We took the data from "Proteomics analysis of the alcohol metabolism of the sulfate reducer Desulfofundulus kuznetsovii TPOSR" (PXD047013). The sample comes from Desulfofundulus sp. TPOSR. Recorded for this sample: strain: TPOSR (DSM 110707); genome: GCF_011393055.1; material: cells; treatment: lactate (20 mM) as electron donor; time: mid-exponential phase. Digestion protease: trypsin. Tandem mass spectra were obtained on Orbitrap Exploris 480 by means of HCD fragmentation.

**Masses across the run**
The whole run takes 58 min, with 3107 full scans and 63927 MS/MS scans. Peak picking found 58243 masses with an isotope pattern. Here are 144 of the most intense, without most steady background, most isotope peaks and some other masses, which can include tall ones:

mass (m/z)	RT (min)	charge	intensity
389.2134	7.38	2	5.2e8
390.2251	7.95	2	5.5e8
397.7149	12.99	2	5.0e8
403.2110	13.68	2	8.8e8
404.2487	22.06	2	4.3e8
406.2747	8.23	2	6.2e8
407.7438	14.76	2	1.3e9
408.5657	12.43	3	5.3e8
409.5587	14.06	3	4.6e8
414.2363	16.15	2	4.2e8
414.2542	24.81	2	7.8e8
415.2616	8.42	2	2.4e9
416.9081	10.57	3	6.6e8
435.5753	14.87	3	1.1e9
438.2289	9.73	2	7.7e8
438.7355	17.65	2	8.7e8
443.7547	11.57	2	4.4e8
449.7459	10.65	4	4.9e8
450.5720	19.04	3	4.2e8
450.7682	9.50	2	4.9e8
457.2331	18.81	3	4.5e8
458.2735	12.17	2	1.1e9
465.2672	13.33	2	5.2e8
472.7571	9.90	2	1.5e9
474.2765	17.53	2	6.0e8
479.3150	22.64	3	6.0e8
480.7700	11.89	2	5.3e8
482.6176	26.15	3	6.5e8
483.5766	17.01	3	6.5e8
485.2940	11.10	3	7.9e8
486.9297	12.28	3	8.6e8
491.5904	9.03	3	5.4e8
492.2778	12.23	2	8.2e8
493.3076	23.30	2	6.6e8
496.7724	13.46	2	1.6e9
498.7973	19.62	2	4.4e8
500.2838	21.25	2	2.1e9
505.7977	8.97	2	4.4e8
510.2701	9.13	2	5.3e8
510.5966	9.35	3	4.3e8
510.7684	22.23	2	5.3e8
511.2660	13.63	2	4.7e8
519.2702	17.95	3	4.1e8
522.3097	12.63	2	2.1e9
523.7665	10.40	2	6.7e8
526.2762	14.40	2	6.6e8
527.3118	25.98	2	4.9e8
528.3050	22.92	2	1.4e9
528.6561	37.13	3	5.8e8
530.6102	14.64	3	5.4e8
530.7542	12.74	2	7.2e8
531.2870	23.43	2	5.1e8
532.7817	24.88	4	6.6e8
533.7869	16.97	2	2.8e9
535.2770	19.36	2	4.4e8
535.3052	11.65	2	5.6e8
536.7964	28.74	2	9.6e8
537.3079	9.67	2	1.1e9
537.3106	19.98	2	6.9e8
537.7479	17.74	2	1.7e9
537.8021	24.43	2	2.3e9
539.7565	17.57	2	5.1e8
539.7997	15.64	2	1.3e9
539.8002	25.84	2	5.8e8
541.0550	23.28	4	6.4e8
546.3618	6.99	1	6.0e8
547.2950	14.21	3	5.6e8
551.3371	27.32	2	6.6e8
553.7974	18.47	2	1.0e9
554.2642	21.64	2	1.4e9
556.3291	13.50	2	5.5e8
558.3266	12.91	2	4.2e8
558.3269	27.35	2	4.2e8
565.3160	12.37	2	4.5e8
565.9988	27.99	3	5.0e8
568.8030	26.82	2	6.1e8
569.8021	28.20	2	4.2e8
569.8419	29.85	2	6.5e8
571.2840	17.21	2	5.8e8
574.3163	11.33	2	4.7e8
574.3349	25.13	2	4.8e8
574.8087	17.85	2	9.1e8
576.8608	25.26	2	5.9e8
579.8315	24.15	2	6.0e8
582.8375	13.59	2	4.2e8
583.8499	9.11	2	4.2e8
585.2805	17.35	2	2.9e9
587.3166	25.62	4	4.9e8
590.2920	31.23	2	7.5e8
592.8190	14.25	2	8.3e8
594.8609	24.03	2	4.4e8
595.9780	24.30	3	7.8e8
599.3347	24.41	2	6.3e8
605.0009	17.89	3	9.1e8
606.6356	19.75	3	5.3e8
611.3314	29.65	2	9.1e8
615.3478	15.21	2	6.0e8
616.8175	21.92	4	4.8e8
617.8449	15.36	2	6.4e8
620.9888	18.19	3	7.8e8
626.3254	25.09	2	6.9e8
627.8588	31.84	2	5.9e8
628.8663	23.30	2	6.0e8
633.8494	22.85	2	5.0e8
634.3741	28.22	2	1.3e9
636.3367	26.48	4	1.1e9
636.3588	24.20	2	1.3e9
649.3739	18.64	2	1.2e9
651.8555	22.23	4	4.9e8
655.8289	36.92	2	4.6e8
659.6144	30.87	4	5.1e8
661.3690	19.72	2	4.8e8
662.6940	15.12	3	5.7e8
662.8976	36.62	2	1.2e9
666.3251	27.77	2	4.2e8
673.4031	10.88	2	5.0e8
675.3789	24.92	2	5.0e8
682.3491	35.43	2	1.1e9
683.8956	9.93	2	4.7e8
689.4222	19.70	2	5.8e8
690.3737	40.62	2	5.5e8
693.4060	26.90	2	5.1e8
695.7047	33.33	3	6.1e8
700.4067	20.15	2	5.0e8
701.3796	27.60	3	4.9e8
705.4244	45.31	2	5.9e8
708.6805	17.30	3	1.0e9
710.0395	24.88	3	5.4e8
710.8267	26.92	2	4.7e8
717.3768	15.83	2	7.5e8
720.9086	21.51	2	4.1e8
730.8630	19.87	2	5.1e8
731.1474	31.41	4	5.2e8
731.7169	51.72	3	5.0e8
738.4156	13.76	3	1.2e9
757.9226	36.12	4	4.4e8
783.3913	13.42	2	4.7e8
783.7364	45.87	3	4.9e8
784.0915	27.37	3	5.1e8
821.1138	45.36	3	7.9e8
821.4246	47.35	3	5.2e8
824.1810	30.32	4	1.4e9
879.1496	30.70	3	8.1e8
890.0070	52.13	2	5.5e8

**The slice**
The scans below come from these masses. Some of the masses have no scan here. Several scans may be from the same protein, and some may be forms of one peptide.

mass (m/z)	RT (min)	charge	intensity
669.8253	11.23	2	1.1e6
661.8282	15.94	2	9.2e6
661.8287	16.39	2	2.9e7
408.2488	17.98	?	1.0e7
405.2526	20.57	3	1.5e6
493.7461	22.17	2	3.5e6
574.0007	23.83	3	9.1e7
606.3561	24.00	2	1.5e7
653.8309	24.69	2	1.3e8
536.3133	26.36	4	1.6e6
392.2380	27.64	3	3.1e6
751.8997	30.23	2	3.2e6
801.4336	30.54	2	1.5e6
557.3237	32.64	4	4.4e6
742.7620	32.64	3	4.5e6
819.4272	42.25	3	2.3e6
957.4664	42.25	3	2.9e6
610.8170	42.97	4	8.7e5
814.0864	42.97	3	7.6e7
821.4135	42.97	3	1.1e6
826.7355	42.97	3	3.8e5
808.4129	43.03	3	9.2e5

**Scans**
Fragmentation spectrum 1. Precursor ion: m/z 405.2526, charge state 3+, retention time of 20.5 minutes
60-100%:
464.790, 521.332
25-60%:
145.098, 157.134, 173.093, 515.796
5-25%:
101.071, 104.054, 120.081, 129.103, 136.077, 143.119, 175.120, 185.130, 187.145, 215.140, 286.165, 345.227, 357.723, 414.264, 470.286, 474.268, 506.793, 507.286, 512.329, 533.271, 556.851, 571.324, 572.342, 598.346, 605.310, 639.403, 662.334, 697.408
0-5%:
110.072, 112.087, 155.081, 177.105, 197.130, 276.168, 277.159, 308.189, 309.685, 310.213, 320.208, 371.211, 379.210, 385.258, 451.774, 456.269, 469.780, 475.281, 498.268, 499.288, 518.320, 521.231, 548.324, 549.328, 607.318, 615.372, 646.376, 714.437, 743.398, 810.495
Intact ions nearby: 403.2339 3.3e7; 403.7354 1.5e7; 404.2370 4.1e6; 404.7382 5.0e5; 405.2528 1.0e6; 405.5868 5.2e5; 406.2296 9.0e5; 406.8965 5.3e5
Likeliest peptide: ATLTLVQVGRR - 0.99
From: Flagellar protein (fliO, A0A6N7IPA0, Desulfofundulus thermobenzoicus)
Peak identities: 521.332 is y9^2+, 464.790 is y8^2+, 145.098 is a2, 173.093 is b2, 175.120 is y1, 414.264 is y7^2+, 101.071 is imm(Q), 215.140 is internal TL, 512.329 is y9-H2O^2+, 357.723 is y6^2+, 697.408 is y6-NH3, 187.145 is internal TL-CO, 598.346 is y5-NH3, 470.286 is y4-NH3, 615.372 is y5, 155.081 is b2-H2O, 714.437 is y6, 810.495 is y7-NH3, 112.087 is imm(R-NH3), 308.189 is y5^2+, 197.130 is internal TL-H2O
Probable second peptide in the scan: FKEAGLPEGLR (3+), giving 345.227 is y3, 474.268 is y4, 533.271 is b5, 571.324 is y5

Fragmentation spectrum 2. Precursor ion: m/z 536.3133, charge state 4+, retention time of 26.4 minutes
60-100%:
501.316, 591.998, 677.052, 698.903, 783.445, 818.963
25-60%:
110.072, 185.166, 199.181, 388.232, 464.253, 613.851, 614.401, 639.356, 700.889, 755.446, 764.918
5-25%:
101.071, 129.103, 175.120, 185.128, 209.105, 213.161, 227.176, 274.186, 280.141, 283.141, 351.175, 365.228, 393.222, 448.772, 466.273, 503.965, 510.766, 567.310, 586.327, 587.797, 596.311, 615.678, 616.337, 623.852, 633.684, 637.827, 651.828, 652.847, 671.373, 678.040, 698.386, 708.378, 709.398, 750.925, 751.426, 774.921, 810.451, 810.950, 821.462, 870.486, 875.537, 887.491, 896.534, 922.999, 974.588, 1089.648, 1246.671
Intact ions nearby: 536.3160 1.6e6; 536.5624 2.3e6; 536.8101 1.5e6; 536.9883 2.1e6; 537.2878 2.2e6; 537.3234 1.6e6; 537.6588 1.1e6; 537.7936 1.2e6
Likeliest peptide: ILAAHAGLDRVEPGQLINVR - 0.99
From: 3-isopropylmalate dehydratase large subunit (leuC, A0A1M6E590, Desulfofundulus thermosubterraneus)
Peak identities: 818.963 is y15^2+, 591.998 is y16^3+, 677.052 is y19^3+, 783.445 is y14^2+, 501.316 is y4, 639.356 is y18^3+, 199.181 is a2, 764.918 is b15^2+, 388.232 is y3, 614.401 is y5, 110.072 is imm(H), 700.889 is b14^2+, 896.534 is y8, 280.141 is internal AAH, 623.852 is b12^2+, 175.120 is y1, 227.176 is b2, 615.678 is y17^3+, 209.105 is internal AH, 887.491 is y16^2+, 101.071 is imm(Q), 810.950 is y15-NH3^2+ 13C, 810.451 is y15-NH3^2+, 283.141 is internal PGQ, 821.462 is b16^2+, 448.772 is y8^2+, 185.128 is internal LA, 698.386 is y12^2+, 274.186 is y2, 365.228 is b8-H2O^2+

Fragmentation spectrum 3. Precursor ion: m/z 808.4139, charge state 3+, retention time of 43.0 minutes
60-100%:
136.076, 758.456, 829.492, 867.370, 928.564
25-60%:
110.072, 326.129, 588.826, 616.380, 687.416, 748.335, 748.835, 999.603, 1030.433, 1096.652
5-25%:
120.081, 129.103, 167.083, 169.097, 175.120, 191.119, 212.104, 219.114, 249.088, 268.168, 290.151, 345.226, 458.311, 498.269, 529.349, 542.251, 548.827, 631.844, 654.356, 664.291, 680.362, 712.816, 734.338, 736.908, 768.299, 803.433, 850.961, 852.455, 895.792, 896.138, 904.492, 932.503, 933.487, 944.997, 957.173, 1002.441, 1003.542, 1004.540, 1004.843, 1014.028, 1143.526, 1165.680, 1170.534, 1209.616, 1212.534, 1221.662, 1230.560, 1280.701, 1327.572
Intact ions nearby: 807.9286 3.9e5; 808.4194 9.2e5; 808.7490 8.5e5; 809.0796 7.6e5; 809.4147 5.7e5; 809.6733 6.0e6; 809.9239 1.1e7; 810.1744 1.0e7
Likeliest peptide: MGHPESEVYLSN[Ammonia-loss]PAVAAASAILGR - 0.90
From: 3-isopropylmalate dehydratase large subunit (leuC, A0A1M6E590, Desulfofundulus thermosubterraneus)
Peak identities: 829.492 is y9, 928.564 is y10, 136.076 is imm(Y), 867.370 is b8, 758.456 is y8, 1030.433 is b9, 326.129 is b3, 687.416 is y7, 1096.652 is y12, 616.380 is y6, 588.826 is y13-NH3^2+, 110.072 is imm(H), 748.835 is b14^2+ 13C, 748.335 is b14^2+, 999.603 is y11, 1143.526 is b10, 529.349 is y5, 768.299 is b7, 169.097 is internal PA, 1212.534 is b11-H2O, 548.827 is y12^2+, 458.311 is y4, 175.120 is y1, 268.168 is internal PAV, 664.291 is b12^2+, 1327.572 is b12, 345.226 is y3, 631.844 is y14-H2O^2+, 1280.701 is y14, 1230.560 is b11, 1002.441 is a9, 712.816 is b13^2+, 542.251 is internal PESEV

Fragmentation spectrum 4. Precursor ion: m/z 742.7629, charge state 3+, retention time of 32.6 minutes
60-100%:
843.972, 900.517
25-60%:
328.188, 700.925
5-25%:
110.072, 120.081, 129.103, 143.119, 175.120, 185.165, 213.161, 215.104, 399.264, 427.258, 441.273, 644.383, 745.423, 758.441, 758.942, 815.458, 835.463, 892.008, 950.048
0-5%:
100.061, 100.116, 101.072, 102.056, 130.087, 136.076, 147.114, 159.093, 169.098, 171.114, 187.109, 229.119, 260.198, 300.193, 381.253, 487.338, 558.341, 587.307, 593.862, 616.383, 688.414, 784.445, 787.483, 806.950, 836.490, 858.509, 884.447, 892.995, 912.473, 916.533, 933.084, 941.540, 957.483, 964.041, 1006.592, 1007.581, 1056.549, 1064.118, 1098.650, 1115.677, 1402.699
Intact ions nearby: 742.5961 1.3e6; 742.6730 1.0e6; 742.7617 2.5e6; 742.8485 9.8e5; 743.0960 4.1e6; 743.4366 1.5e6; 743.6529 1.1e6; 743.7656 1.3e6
Likeliest peptide: VDLVLGNDITAPVAIKEFRR - 0.99
From: 3-isopropylmalate dehydratase large subunit (leuC, A0A1M6E590, Desulfofundulus thermosubterraneus)
Peak identities: 843.972 is y15^2+, 900.517 is y16^2+, 328.188 is b3, 700.925 is y12^2+, 950.048 is y17^2+, 815.458 is y14^2+, 644.383 is y11^2+, 427.258 is b4, 215.104 is b2, 758.942 is y13^2+ 13C, 835.463 is y15-NH3^2+, 758.441 is y13^2+, 892.008 is y16-NH3^2+, 185.165 is internal LV-CO, 213.161 is internal LV, 175.120 is y1, 399.264 is a4, 441.273 is internal DLVL, 120.081 is imm(F), 143.119 is internal LG-CO, 229.119 is internal DL, 558.341 is y9^2+, 171.114 is internal LG, 593.862 is y10^2+, 300.193 is a3, 1006.592 is y18^2+, 1115.677 is y9, 381.253 is internal PVAI, 187.109 is a2, 1098.650 is y9-NH3, 941.540 is y17-NH3^2+, 169.098 is internal AP, 806.950 is y14-NH3^2+, 102.056 is imm(E)

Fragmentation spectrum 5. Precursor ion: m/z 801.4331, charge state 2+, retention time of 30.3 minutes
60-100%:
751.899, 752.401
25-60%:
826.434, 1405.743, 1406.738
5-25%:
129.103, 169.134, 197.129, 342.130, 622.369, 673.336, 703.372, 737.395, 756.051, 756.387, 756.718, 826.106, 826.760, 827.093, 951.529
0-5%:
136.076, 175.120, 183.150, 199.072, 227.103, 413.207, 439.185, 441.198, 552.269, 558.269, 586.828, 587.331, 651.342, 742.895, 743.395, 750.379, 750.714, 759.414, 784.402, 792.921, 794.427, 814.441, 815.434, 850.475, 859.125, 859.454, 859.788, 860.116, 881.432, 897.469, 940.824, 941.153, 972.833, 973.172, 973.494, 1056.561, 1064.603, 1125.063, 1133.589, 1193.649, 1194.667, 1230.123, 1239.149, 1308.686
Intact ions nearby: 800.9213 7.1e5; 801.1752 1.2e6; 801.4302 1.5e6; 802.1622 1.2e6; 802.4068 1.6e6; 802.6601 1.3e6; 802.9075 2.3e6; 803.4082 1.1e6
Likeliest peptide: VPPDEITLDYVKGR - 0.99
From: 3-isopropylmalate dehydratase large subunit (leuC, A0A1M6E590, Desulfofundulus thermosubterraneus)
Peak identities: 752.401 is y13^2+ 13C, 751.899 is y13^2+, 1406.738 is y12 13C, 1405.743 is y12, 169.134 is a2, 342.130 is internal PDE, 197.129 is b2, 703.372 is y12^2+, 951.529 is y8, 622.369 is y5, 737.395 is y6, 1064.603 is y9, 1193.649 is y10, 175.120 is y1, 651.342 is b6, 1308.686 is y11, 439.185 is internal PPDE, 743.395 is y13-NH3^2+, 850.475 is y7, 136.076 is imm(Y), 792.921 is precursor-NH3^2+, 742.895 is y13-H2O^2+, 552.269 is internal PPDEI

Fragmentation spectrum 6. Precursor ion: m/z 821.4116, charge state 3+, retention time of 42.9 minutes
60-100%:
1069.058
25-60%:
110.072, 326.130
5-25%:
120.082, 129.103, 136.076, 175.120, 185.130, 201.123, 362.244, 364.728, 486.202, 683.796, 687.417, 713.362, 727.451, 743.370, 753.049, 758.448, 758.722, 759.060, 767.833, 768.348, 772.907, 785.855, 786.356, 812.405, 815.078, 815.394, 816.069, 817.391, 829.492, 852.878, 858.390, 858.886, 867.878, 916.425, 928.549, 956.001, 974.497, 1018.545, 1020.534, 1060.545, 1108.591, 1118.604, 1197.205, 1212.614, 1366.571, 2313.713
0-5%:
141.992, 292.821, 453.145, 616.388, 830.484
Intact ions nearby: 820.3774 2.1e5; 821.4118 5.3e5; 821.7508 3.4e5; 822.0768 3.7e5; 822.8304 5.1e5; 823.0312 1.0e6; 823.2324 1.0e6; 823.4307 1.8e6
Likeliest peptide: MGHPESEVYLSNPAVAAASAILGR, carrying a sodium ion in place of a proton (+21.982 Da) at an undetermined site - 0.40
From: 3-isopropylmalate dehydratase large subunit (leuC, A0A1M6E590, Desulfofundulus thermosubterraneus), if the peptide is right
Peak identities: 1069.058 is y21^2+, 110.072 is imm(H), 326.130 is b3, 829.492 is y9, 767.833 is b14^2+, 175.120 is y1, 758.448 is y8, 928.549 is y10, 956.001 is y19^2+, 687.417 is y7, 683.796 is b12^2+, 815.394 is precursor-H2O^3+, 1366.571 is b12, 758.722 is y22^3+, 136.076 is imm(Y), 1060.545 is y21-NH3^2+, 852.878 is b16^2+, 1020.534 is y20^2+, 185.130 is internal AI, 201.123 is internal LS, 616.388 is y6

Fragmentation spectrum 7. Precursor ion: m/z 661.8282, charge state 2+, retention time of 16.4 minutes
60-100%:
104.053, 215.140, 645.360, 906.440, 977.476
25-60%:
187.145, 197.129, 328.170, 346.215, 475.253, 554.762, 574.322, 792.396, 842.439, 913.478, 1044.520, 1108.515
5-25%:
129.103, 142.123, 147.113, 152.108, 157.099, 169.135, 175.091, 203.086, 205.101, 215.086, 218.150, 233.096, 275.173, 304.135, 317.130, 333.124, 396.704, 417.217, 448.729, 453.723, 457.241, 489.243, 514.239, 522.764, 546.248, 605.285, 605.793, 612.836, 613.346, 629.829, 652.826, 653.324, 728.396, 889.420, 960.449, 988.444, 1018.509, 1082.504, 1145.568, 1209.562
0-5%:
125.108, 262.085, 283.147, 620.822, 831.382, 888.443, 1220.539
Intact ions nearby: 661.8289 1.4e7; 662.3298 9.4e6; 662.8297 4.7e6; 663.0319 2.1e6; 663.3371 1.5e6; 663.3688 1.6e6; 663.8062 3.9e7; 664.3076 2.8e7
Likeliest peptide: LTMANM[Oxidation]AVEAGAK - 0.99
From: a variant or close relative of 3-isopropylmalate dehydratase large subunit (leuC, A0A1M6E590, Desulfofundulus thermosubterraneus)
Peak identities: 977.476 is y10, 906.440 is y9, 645.360 is y7, 104.053 is imm(M), 215.140 is b2, 1108.515 is y11, 187.145 is a2, 913.478 is y10-CH4SO, 475.253 is y5, 842.439 is y9-CH4SO, 574.322 is y6, 328.170 is b3-H2O, 792.396 is y8, 1044.520 is y11-CH4SO, 197.129 is b2-H2O, 554.762 is y11^2+, 129.103 is y1-H2O, 453.723 is y9^2+, 275.173 is y3, 205.101 is internal TM-CO, 728.396 is y8-CH4SO, 489.243 is y10^2+, 233.096 is internal TM, 522.764 is y11-CH4SO^2+, 1209.562 is y12, 147.113 is y1, 203.086 is internal MA, 546.248 is y11-NH3^2+, 605.285 is y12^2+, 514.239 is b5-NH3, 175.091 is internal MA-CO, 317.130 is internal MAN, 417.217 is b4, 653.324 is precursor-H2O^2+ 13C, 652.826 is precursor-H2O^2+, 457.241 is y5-H2O, 304.135 is internal TMA, 889.420 is y9-NH3, 218.150 is y2, 960.449 is y10-NH3, 629.829 is precursor-CH4SO^2+, 333.124 is internal ANM[Oxidation], 1145.568 is y12-CH4SO, 396.704 is y8^2+, 215.086 is internal TM-H2O, 831.382 is b8-NH3, 262.085 is internal NM[Oxidation]

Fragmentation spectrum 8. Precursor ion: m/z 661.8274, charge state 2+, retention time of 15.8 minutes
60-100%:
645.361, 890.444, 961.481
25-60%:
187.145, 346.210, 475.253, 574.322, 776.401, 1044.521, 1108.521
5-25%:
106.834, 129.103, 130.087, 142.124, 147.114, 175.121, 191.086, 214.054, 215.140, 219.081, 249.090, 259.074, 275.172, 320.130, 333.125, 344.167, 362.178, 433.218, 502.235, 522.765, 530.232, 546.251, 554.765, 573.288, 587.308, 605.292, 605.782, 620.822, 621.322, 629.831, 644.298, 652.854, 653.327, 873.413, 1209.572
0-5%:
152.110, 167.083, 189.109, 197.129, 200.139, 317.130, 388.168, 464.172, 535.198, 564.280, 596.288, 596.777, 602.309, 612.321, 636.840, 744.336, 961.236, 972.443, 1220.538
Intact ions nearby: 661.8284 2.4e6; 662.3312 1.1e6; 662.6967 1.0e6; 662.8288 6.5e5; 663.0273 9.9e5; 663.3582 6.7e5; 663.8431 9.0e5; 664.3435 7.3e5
Same precursor as scan 7. A modification may sit on another residue here, which would move the fragments between the two sites. Shared peaks include that scan's y3, y5, y6, y7, y11, y11^2+, y12 and y12^2+.
Likeliest peptide: LTM[Oxidation]ANMAVEAGAK - 0.99
From: a variant or close relative of 3-isopropylmalate dehydratase large subunit (leuC, A0A1M6E590, Desulfofundulus thermosubterraneus)
Peak identities: 961.481 is y10, 890.444 is y9, 645.361 is y7, 776.401 is y8, 475.253 is y5, 574.322 is y6, 346.210 is y4, 187.145 is a2, 1108.521 is y11, 1044.521 is y11-CH4SO, 215.140 is b2, 249.090 is internal TM[Oxidation], 275.172 is y3, 554.765 is y11^2+, 605.292 is y12^2+, 129.103 is y1-H2O, 629.831 is precursor-CH4SO^2+, 522.765 is y11-CH4SO^2+, 191.086 is internal M[Oxidation]A-CO, 333.125 is internal M[Oxidation]AN, 362.178 is b3, 219.081 is internal M[Oxidation]A, 344.167 is b3-H2O, 546.251 is y11-NH3^2+, 147.114 is y1, 320.130 is internal TM[Oxidation]A, 530.232 is b5-NH3, 433.218 is b4, 873.413 is y9-NH3, 573.288 is y12-CH4SO^2+, 1209.572 is y12, 130.087 is y1-NH3, 317.130 is internal ANM, 388.168 is internal ANMA, 197.129 is b2-H2O, 596.777 is y12-NH3^2+, 200.139 is y2-H2O

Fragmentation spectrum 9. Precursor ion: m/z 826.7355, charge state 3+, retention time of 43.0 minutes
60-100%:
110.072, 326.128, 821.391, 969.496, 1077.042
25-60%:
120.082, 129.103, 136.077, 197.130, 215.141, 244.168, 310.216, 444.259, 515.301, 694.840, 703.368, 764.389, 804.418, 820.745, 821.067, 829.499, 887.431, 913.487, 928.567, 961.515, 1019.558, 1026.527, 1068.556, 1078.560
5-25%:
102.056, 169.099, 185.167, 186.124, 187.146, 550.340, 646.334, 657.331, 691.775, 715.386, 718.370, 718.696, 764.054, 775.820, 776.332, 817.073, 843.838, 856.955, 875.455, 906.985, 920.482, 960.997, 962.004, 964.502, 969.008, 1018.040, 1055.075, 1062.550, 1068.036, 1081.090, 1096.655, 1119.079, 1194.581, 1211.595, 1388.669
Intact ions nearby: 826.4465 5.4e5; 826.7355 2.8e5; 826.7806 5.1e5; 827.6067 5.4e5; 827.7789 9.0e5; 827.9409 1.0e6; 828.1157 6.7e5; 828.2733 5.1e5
Likeliest peptide: MGHPESEVYLSNPAVAAASAILGR and a calcium ion in place of two protons (+37.947 Da), position not fixed by the fragments - 0.40
From: 3-isopropylmalate dehydratase large subunit (leuC, A0A1M6E590, Desulfofundulus thermosubterraneus), if the peptide is right
Peak identities: 1077.042 is y21^2+, 110.072 is imm(H), 326.128 is b3, 821.067 is precursor-NH3^3+, 829.499 is y9, 764.389 is y22^3+ 13C, 136.077 is imm(Y), 820.745 is precursor-H2O^3+, 928.567 is y10, 775.820 is b14^2+, 764.054 is y22^3+, 1068.036 is y21-H2O^2+, 691.775 is b12^2+, 102.056 is imm(E), 1096.655 is y12, 920.482 is y18^2+

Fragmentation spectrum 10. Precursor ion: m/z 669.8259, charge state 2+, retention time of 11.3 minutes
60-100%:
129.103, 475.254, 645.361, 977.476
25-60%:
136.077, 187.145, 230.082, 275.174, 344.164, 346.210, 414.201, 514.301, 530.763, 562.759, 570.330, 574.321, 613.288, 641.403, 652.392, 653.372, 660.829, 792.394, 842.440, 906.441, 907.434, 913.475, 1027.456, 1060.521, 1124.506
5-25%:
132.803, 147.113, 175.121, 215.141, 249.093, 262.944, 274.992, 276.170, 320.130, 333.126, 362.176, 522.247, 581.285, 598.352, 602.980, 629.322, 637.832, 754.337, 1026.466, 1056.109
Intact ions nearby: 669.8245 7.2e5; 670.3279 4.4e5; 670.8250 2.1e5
Likeliest peptide: LTM[Oxidation]SNMAVEAGAK - 0.98
From: 3-isopropylmalate dehydratase large subunit (leuC, A0A1M6E590, Desulfofundulus thermosubterraneus)
Peak identities: 977.476 is y10, 475.254 is y5, 129.103 is y1-H2O, 645.361 is y7, 660.829 is precursor-H2O^2+, 562.759 is y11^2+, 530.763 is y11-CH4SO^2+, 346.210 is y4, 1124.506 is y11, 613.288 is y12^2+, 1060.521 is y11-CH4SO, 275.174 is y3, 344.164 is b3-H2O, 574.321 is y6, 187.145 is a2, 637.832 is precursor-CH4SO^2+, 581.285 is y12-CH4SO^2+, 147.113 is y1, 215.141 is b2, 362.176 is b3, 333.126 is internal SNM

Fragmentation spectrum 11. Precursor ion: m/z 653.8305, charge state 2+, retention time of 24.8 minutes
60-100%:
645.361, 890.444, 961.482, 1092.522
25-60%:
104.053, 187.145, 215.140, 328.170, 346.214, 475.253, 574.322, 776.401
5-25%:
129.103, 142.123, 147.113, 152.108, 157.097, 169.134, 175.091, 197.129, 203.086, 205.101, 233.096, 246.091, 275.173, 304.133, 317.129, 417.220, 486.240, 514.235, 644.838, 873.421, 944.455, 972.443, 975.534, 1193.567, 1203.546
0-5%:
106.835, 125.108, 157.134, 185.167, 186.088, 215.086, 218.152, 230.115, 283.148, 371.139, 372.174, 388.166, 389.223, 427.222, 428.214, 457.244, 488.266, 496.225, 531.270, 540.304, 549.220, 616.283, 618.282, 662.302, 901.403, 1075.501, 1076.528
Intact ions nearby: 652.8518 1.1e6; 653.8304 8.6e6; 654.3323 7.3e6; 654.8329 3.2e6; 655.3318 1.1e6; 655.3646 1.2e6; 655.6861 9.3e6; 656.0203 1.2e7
Compared with scan 8, this peptide measures about 15.99 Da lighter. Recurring here: that scan's y3, y4, y5, y6, y7, y8, y9 and y10. Moved by the same mass: that scan's b4 to 417.220, y11 to 1092.522, y12 to 1193.567.
Likeliest peptide: LTMANMAVEAGAK - 0.99
From: a variant or close relative of 3-isopropylmalate dehydratase large subunit (leuC, A0A1M6E590, Desulfofundulus thermosubterraneus)
Peak identities: 961.482 is y10, 890.444 is y9, 645.361 is y7, 1092.522 is y11, 104.053 is imm(M), 776.401 is y8, 187.145 is a2, 215.140 is b2, 574.322 is y6, 328.170 is b3-H2O, 475.253 is y5, 346.214 is y4, 197.129 is b2-H2O, 317.129 is internal MAN, 1193.567 is y12, 205.101 is internal TM-CO, 175.091 is internal MA-CO, 275.173 is y3, 233.096 is internal TM, 203.086 is internal MA, 944.455 is y10-NH3, 514.235 is b5-NH3, 147.113 is y1, 129.103 is y1-H2O, 417.220 is b4, 304.133 is internal TMA, 873.421 is y9-NH3, 246.091 is internal NM, 457.244 is y5-H2O, 1075.501 is y11-NH3, 186.088 is internal AN, 218.152 is y2, 215.086 is internal TM-H2O, 662.302 is b6, 389.223 is a4, 388.166 is internal ANMA

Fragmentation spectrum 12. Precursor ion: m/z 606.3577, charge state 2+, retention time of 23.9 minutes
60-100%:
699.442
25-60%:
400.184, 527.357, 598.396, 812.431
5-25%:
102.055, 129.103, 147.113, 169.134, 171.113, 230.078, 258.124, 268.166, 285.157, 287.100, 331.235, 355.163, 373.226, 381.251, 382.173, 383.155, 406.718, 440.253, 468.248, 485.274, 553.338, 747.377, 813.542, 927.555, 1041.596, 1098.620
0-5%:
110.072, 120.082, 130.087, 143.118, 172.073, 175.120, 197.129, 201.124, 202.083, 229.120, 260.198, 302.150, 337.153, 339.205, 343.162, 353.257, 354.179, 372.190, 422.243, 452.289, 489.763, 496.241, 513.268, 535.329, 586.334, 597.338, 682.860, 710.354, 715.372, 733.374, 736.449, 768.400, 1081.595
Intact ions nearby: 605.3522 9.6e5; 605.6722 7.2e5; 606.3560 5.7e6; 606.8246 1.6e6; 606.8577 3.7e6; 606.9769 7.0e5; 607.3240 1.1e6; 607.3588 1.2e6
Likeliest peptide: LGNDITAPVAIK - 0.99
From: 3-isopropylmalate dehydratase large subunit (leuC, A0A1M6E590, Desulfofundulus thermosubterraneus)
Peak identities: 699.442 is y7, 527.357 is y5, 400.184 is b4, 598.396 is y6, 1098.620 is y11, 927.555 is y9, 169.134 is internal PV-CO, 485.274 is a5, 287.100 is internal GND, 171.113 is b2, 230.078 is internal ND, 147.113 is y1, 285.157 is b3, 331.235 is y3, 383.155 is b4-NH3, 129.103 is y1-H2O, 268.166 is internal APV, 1041.596 is y10, 381.251 is internal PVAI, 382.173 is b4-H2O, 1081.595 is y11-NH3, 260.198 is y2, 197.129 is internal PV, 372.190 is a4, 143.118 is a2, 130.087 is y1-NH3, 513.268 is b5, 343.162 is internal NDI, 172.073 is internal GN, 201.124 is internal DI-CO, 339.205 is internal APVA, 202.083 is internal ND-CO, 229.120 is internal DI, 496.241 is b5-NH3

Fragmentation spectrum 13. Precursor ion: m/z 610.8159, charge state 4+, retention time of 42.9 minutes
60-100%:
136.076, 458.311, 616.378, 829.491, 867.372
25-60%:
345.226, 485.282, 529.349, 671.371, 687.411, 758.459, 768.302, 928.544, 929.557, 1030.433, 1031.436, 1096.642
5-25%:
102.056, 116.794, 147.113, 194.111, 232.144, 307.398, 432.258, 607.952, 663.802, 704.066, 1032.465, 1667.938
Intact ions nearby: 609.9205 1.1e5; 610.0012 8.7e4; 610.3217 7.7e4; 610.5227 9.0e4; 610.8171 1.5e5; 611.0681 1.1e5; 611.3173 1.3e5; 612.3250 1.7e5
Against scan 3, the neutral mass is about 17.01 Da heavier. Shared peaks include that scan's y3, y4, y5, y6, y7, y8, y9 and y12.
Likeliest peptide: MGHPESEVYLSNPAVAAASAILGR - 0.99
From: 3-isopropylmalate dehydratase large subunit (leuC, A0A1M6E590, Desulfofundulus thermosubterraneus)
Peak identities: 136.076 is imm(Y), 867.372 is b8, 458.311 is y4, 616.378 is y6, 829.491 is y9, 345.226 is y3, 758.459 is y8, 529.349 is y5, 768.302 is b7, 687.411 is y7, 1031.436 is b9 13C, 1030.433 is b9, 1096.642 is y12, 102.056 is imm(E), 663.802 is b12-H2O^2+, 232.144 is y2

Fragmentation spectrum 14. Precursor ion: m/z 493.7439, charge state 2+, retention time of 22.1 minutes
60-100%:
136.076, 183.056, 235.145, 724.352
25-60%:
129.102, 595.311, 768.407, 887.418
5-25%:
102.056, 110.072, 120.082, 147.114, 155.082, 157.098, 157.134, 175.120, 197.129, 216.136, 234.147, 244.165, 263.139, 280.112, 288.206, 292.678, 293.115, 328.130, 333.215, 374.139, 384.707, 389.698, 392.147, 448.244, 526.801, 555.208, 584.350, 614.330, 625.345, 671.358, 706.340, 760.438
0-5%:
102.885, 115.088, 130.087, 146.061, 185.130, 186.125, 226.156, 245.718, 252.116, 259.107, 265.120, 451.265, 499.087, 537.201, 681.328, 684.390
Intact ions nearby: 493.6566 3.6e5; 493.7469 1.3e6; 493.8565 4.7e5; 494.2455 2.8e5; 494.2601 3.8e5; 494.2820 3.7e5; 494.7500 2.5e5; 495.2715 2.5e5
Likeliest peptide: VYEFDVSK - 0.90
From: 3-isopropylmalate dehydratase large subunit (leuC, A0A1M6E590, Desulfofundulus thermosubterraneus)
Peak identities: 136.076 is imm(Y), 724.352 is y6, 235.145 is a2, 887.418 is y7, 595.311 is y5, 129.102 is y1-H2O, 234.147 is y2, 333.215 is y3, 706.340 is y6-H2O, 263.139 is b2, 147.114 is y1, 293.115 is internal YE, 392.147 is internal EFD, 374.139 is internal EFD-H2O, 448.244 is y4, 102.056 is imm(E), 120.082 is imm(F), 216.136 is y2-H2O, 555.208 is internal YEFD, 130.087 is y1-NH3, 265.120 is internal YE-CO

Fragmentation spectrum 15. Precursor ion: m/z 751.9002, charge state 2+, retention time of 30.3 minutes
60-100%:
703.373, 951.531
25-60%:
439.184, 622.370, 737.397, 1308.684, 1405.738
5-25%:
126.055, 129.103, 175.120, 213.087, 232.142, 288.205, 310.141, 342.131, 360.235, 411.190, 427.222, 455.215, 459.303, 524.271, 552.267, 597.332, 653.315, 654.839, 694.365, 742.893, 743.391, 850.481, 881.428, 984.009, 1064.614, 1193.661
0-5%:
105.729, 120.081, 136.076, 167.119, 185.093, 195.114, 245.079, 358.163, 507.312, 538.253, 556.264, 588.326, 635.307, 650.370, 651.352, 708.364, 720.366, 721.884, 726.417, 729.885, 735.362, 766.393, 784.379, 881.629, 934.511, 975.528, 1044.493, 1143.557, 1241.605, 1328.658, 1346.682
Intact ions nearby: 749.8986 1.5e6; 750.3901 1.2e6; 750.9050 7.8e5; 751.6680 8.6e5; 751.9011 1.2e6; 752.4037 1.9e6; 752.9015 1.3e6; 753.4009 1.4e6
Relative to scan 5, this peptide measures about 99.07 Da lighter. Recurring here: scan 5's y6, y7, y8, y9, y10, y11, y12 and y12^2+. Shifted by that mass: that scan's b6 to 552.267 (b5 here).
Likeliest peptide: PPDEITLDYVKGR - 0.99
From: 3-isopropylmalate dehydratase large subunit (leuC, A0A1M6E590, Desulfofundulus thermosubterraneus)
Peak identities: 703.373 is y12^2+, 951.531 is y8, 622.370 is y5, 1405.738 is y12, 1308.684 is y11, 439.184 is b4, 737.397 is y6, 342.131 is internal PDE, 881.428 is b8, 850.481 is y7, 743.391 is precursor-NH3^2+, 1064.614 is y9, 742.893 is precursor-H2O^2+, 1193.661 is y10, 552.267 is b5, 213.087 is internal PD, 310.141 is b3, 455.215 is internal PDEI, 524.271 is a5, 175.120 is y1, 232.142 is y2, 360.235 is y3, 597.332 is y10^2+, 411.190 is a4, 694.365 is y12-H2O^2+, 459.303 is y4, 653.315 is b6, 635.307 is b6-H2O, 1143.557 is b10, 136.076 is imm(Y), 195.114 is b2, 167.119 is a2, 556.264 is internal PDEIT, 245.079 is internal DE, 720.366 is y6-NH3, 588.326 is y10-H2O^2+, 934.511 is y8-NH3, 185.093 is internal PD-CO, 358.163 is internal DEI, 1044.493 is b9

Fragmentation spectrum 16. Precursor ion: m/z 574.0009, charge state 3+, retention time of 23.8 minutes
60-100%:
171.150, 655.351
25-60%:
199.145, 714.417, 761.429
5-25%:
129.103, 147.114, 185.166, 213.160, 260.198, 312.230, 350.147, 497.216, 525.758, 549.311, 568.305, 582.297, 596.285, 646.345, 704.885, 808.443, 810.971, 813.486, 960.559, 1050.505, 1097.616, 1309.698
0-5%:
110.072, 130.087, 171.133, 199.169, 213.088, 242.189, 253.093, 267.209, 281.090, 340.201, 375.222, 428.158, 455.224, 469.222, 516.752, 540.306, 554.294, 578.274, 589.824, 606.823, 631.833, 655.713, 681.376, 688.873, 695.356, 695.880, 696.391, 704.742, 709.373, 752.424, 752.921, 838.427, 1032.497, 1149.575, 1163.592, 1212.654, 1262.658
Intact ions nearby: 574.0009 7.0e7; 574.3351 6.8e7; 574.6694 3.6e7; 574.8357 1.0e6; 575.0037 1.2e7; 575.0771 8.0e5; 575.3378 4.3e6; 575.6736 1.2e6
Likeliest peptide: VVLVPDHFVPNKDIK - 0.99
From: 3-isopropylmalate dehydratase large subunit (leuC, A0A1M6E590, Desulfofundulus thermosubterraneus)
Peak identities: 655.351 is y11^2+, 171.150 is a2, 199.145 is b2, 714.417 is y6, 761.429 is y13^2+, 260.198 is y2, 549.311 is y9^2+, 596.285 is internal PDHFV, 704.885 is y12^2+, 185.166 is internal VL-CO, 646.345 is y11-H2O^2+, 960.559 is y8, 1309.698 is y11, 813.486 is y7, 312.230 is b3, 213.160 is internal VL, 147.114 is y1, 497.216 is internal PDHF, 350.147 is internal PDH, 129.103 is y1-H2O, 1097.616 is y9, 455.224 is internal PNKD, 606.823 is y10^2+, 375.222 is y3, 110.072 is imm(H), 752.921 is y13-NH3^2+, 752.424 is y13-H2O^2+, 130.087 is y1-NH3, 540.306 is y9-H2O^2+, 695.880 is y12-H2O^2+, 213.088 is internal PD, 340.201 is internal PNK, 1212.654 is y10, 253.093 is internal DH, 242.189 is y2-H2O

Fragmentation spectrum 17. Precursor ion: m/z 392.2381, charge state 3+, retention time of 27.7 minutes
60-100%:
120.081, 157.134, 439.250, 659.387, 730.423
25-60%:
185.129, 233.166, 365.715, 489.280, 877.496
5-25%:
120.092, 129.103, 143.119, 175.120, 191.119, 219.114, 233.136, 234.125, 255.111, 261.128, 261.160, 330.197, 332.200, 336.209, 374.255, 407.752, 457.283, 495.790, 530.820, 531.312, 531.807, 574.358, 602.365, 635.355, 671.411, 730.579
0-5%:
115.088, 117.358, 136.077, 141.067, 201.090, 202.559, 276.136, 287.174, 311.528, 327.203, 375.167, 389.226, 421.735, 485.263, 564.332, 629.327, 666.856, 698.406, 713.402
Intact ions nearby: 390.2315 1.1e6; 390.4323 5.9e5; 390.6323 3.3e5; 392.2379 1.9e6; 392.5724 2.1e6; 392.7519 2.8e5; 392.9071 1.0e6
Likeliest peptide: LALFAGIDKAR - 0.99
From: 3-hydroxyacyl-[acyl-carrier-protein] dehydratase FabZ (fabZ, A0A1M6I1C4, Desulfofundulus thermosubterraneus)
Peak identities: 730.423 is y7, 120.081 is imm(F), 659.387 is y6, 157.134 is a2, 439.250 is y8^2+, 233.166 is internal LF-CO, 365.715 is y7^2+, 185.129 is b2, 877.496 is y8, 489.280 is y4, 374.255 is y3, 330.197 is y6^2+, 261.160 is internal LF, 495.790 is y9^2+, 531.312 is y10^2+, 191.119 is internal FA-CO, 332.200 is internal ALF, 219.114 is internal FA, 175.120 is y1, 602.365 is y5, 276.136 is internal FAG, 713.402 is y7-NH3

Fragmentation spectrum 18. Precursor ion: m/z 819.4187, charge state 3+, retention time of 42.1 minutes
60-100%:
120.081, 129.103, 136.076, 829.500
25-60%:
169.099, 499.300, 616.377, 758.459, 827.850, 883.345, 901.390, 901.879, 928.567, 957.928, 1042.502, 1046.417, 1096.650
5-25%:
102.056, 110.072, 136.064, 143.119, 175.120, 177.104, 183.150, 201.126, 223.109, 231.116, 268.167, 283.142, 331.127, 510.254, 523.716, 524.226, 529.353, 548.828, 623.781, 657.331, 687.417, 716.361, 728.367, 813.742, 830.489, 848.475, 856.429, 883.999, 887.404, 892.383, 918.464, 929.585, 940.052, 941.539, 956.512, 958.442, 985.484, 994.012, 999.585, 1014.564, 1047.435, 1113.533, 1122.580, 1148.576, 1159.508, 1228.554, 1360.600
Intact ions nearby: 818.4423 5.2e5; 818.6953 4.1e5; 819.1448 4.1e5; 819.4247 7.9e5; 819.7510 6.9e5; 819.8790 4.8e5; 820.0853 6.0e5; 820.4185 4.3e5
Relative to scan 13, the neutral mass is about 16.00 Da heavier. Recurring here: scan 13's y5, y6, y7, y8, y9 and y12. Shifted by that mass: that scan's b9 to 1046.417.
Likeliest peptide: M[Oxidation]GHPESEVYLSNPAVAAASAILGR - 0.98
From: 3-isopropylmalate dehydratase large subunit (leuC, A0A1M6E590, Desulfofundulus thermosubterraneus)
Peak identities: 136.076 is imm(Y), 829.500 is y9, 758.459 is y8, 1096.650 is y12, 928.567 is y10, 883.345 is b8, 1046.417 is b9, 616.377 is y6, 1360.600 is b12, 687.417 is y7, 102.056 is imm(E), 1159.508 is b10, 175.120 is y1, 268.167 is internal PAV, 548.828 is y12^2+, 999.585 is y11, 623.781 is b11^2+, 110.072 is imm(H), 1228.554 is b11-H2O, 283.142 is internal NPA, 813.742 is precursor-NH3^3+, 529.353 is y5, 523.716 is b9^2+

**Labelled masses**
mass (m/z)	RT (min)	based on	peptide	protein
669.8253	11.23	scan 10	LTM[Oxidation]SNMAVEAGAK	leuC
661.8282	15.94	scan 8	LTM[Oxidation]ANMAVEAGAK	a variant or close relative of leuC
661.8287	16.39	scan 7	LTMANM[Oxidation]AVEAGAK	a variant or close relative of leuC
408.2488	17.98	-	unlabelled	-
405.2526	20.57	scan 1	ATLTLVQVGRR	fliO
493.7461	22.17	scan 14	VYEFDVSK	leuC
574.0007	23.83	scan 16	VVLVPDHFVPNKDIK	leuC
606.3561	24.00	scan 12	LGNDITAPVAIK	leuC
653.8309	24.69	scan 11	LTMANMAVEAGAK	a variant or close relative of leuC
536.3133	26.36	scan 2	ILAAHAGLDRVEPGQLINVR	leuC
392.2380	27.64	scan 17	LALFAGIDKAR	fabZ
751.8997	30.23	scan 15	PPDEITLDYVKGR	leuC
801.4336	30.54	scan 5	VPPDEITLDYVKGR	leuC
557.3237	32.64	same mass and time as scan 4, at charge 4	VDLVLGNDITAPVAIKEFRR	leuC
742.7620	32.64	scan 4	VDLVLGNDITAPVAIKEFRR	leuC
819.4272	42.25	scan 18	M[Oxidation]GHPESEVYLSNPAVAAASAILGR	leuC
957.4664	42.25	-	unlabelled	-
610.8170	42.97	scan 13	MGHPESEVYLSNPAVAAASAILGR	leuC
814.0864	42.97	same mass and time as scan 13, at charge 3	MGHPESEVYLSNPAVAAASAILGR	leuC
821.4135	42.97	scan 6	MGHPESEVYLSNPAVAAASAILGR plus a sodium ion in place of a proton (+21.982 Da), site not determined (only a guess)	leuC, if the peptide is right
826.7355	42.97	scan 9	MGHPESEVYLSNPAVAAASAILGR + a calcium ion in place of two protons (+37.947 Da) (site open) (only a guess)	leuC, if the peptide is right
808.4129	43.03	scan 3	MGHPESEVYLSN[Ammonia-loss]PAVAAASAILGR	leuC

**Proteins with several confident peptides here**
- Scans 2, 3, 4, 5, 7, 8, 10, 11, 12, 13, 14, 15, 16 and 18: 10 peptides of 3-isopropylmalate dehydratase large subunit (leuC, A0A1M6E590, Desulfofundulus thermosubterraneus) or of its close relatives. Scans 6 and 9 may belong here too.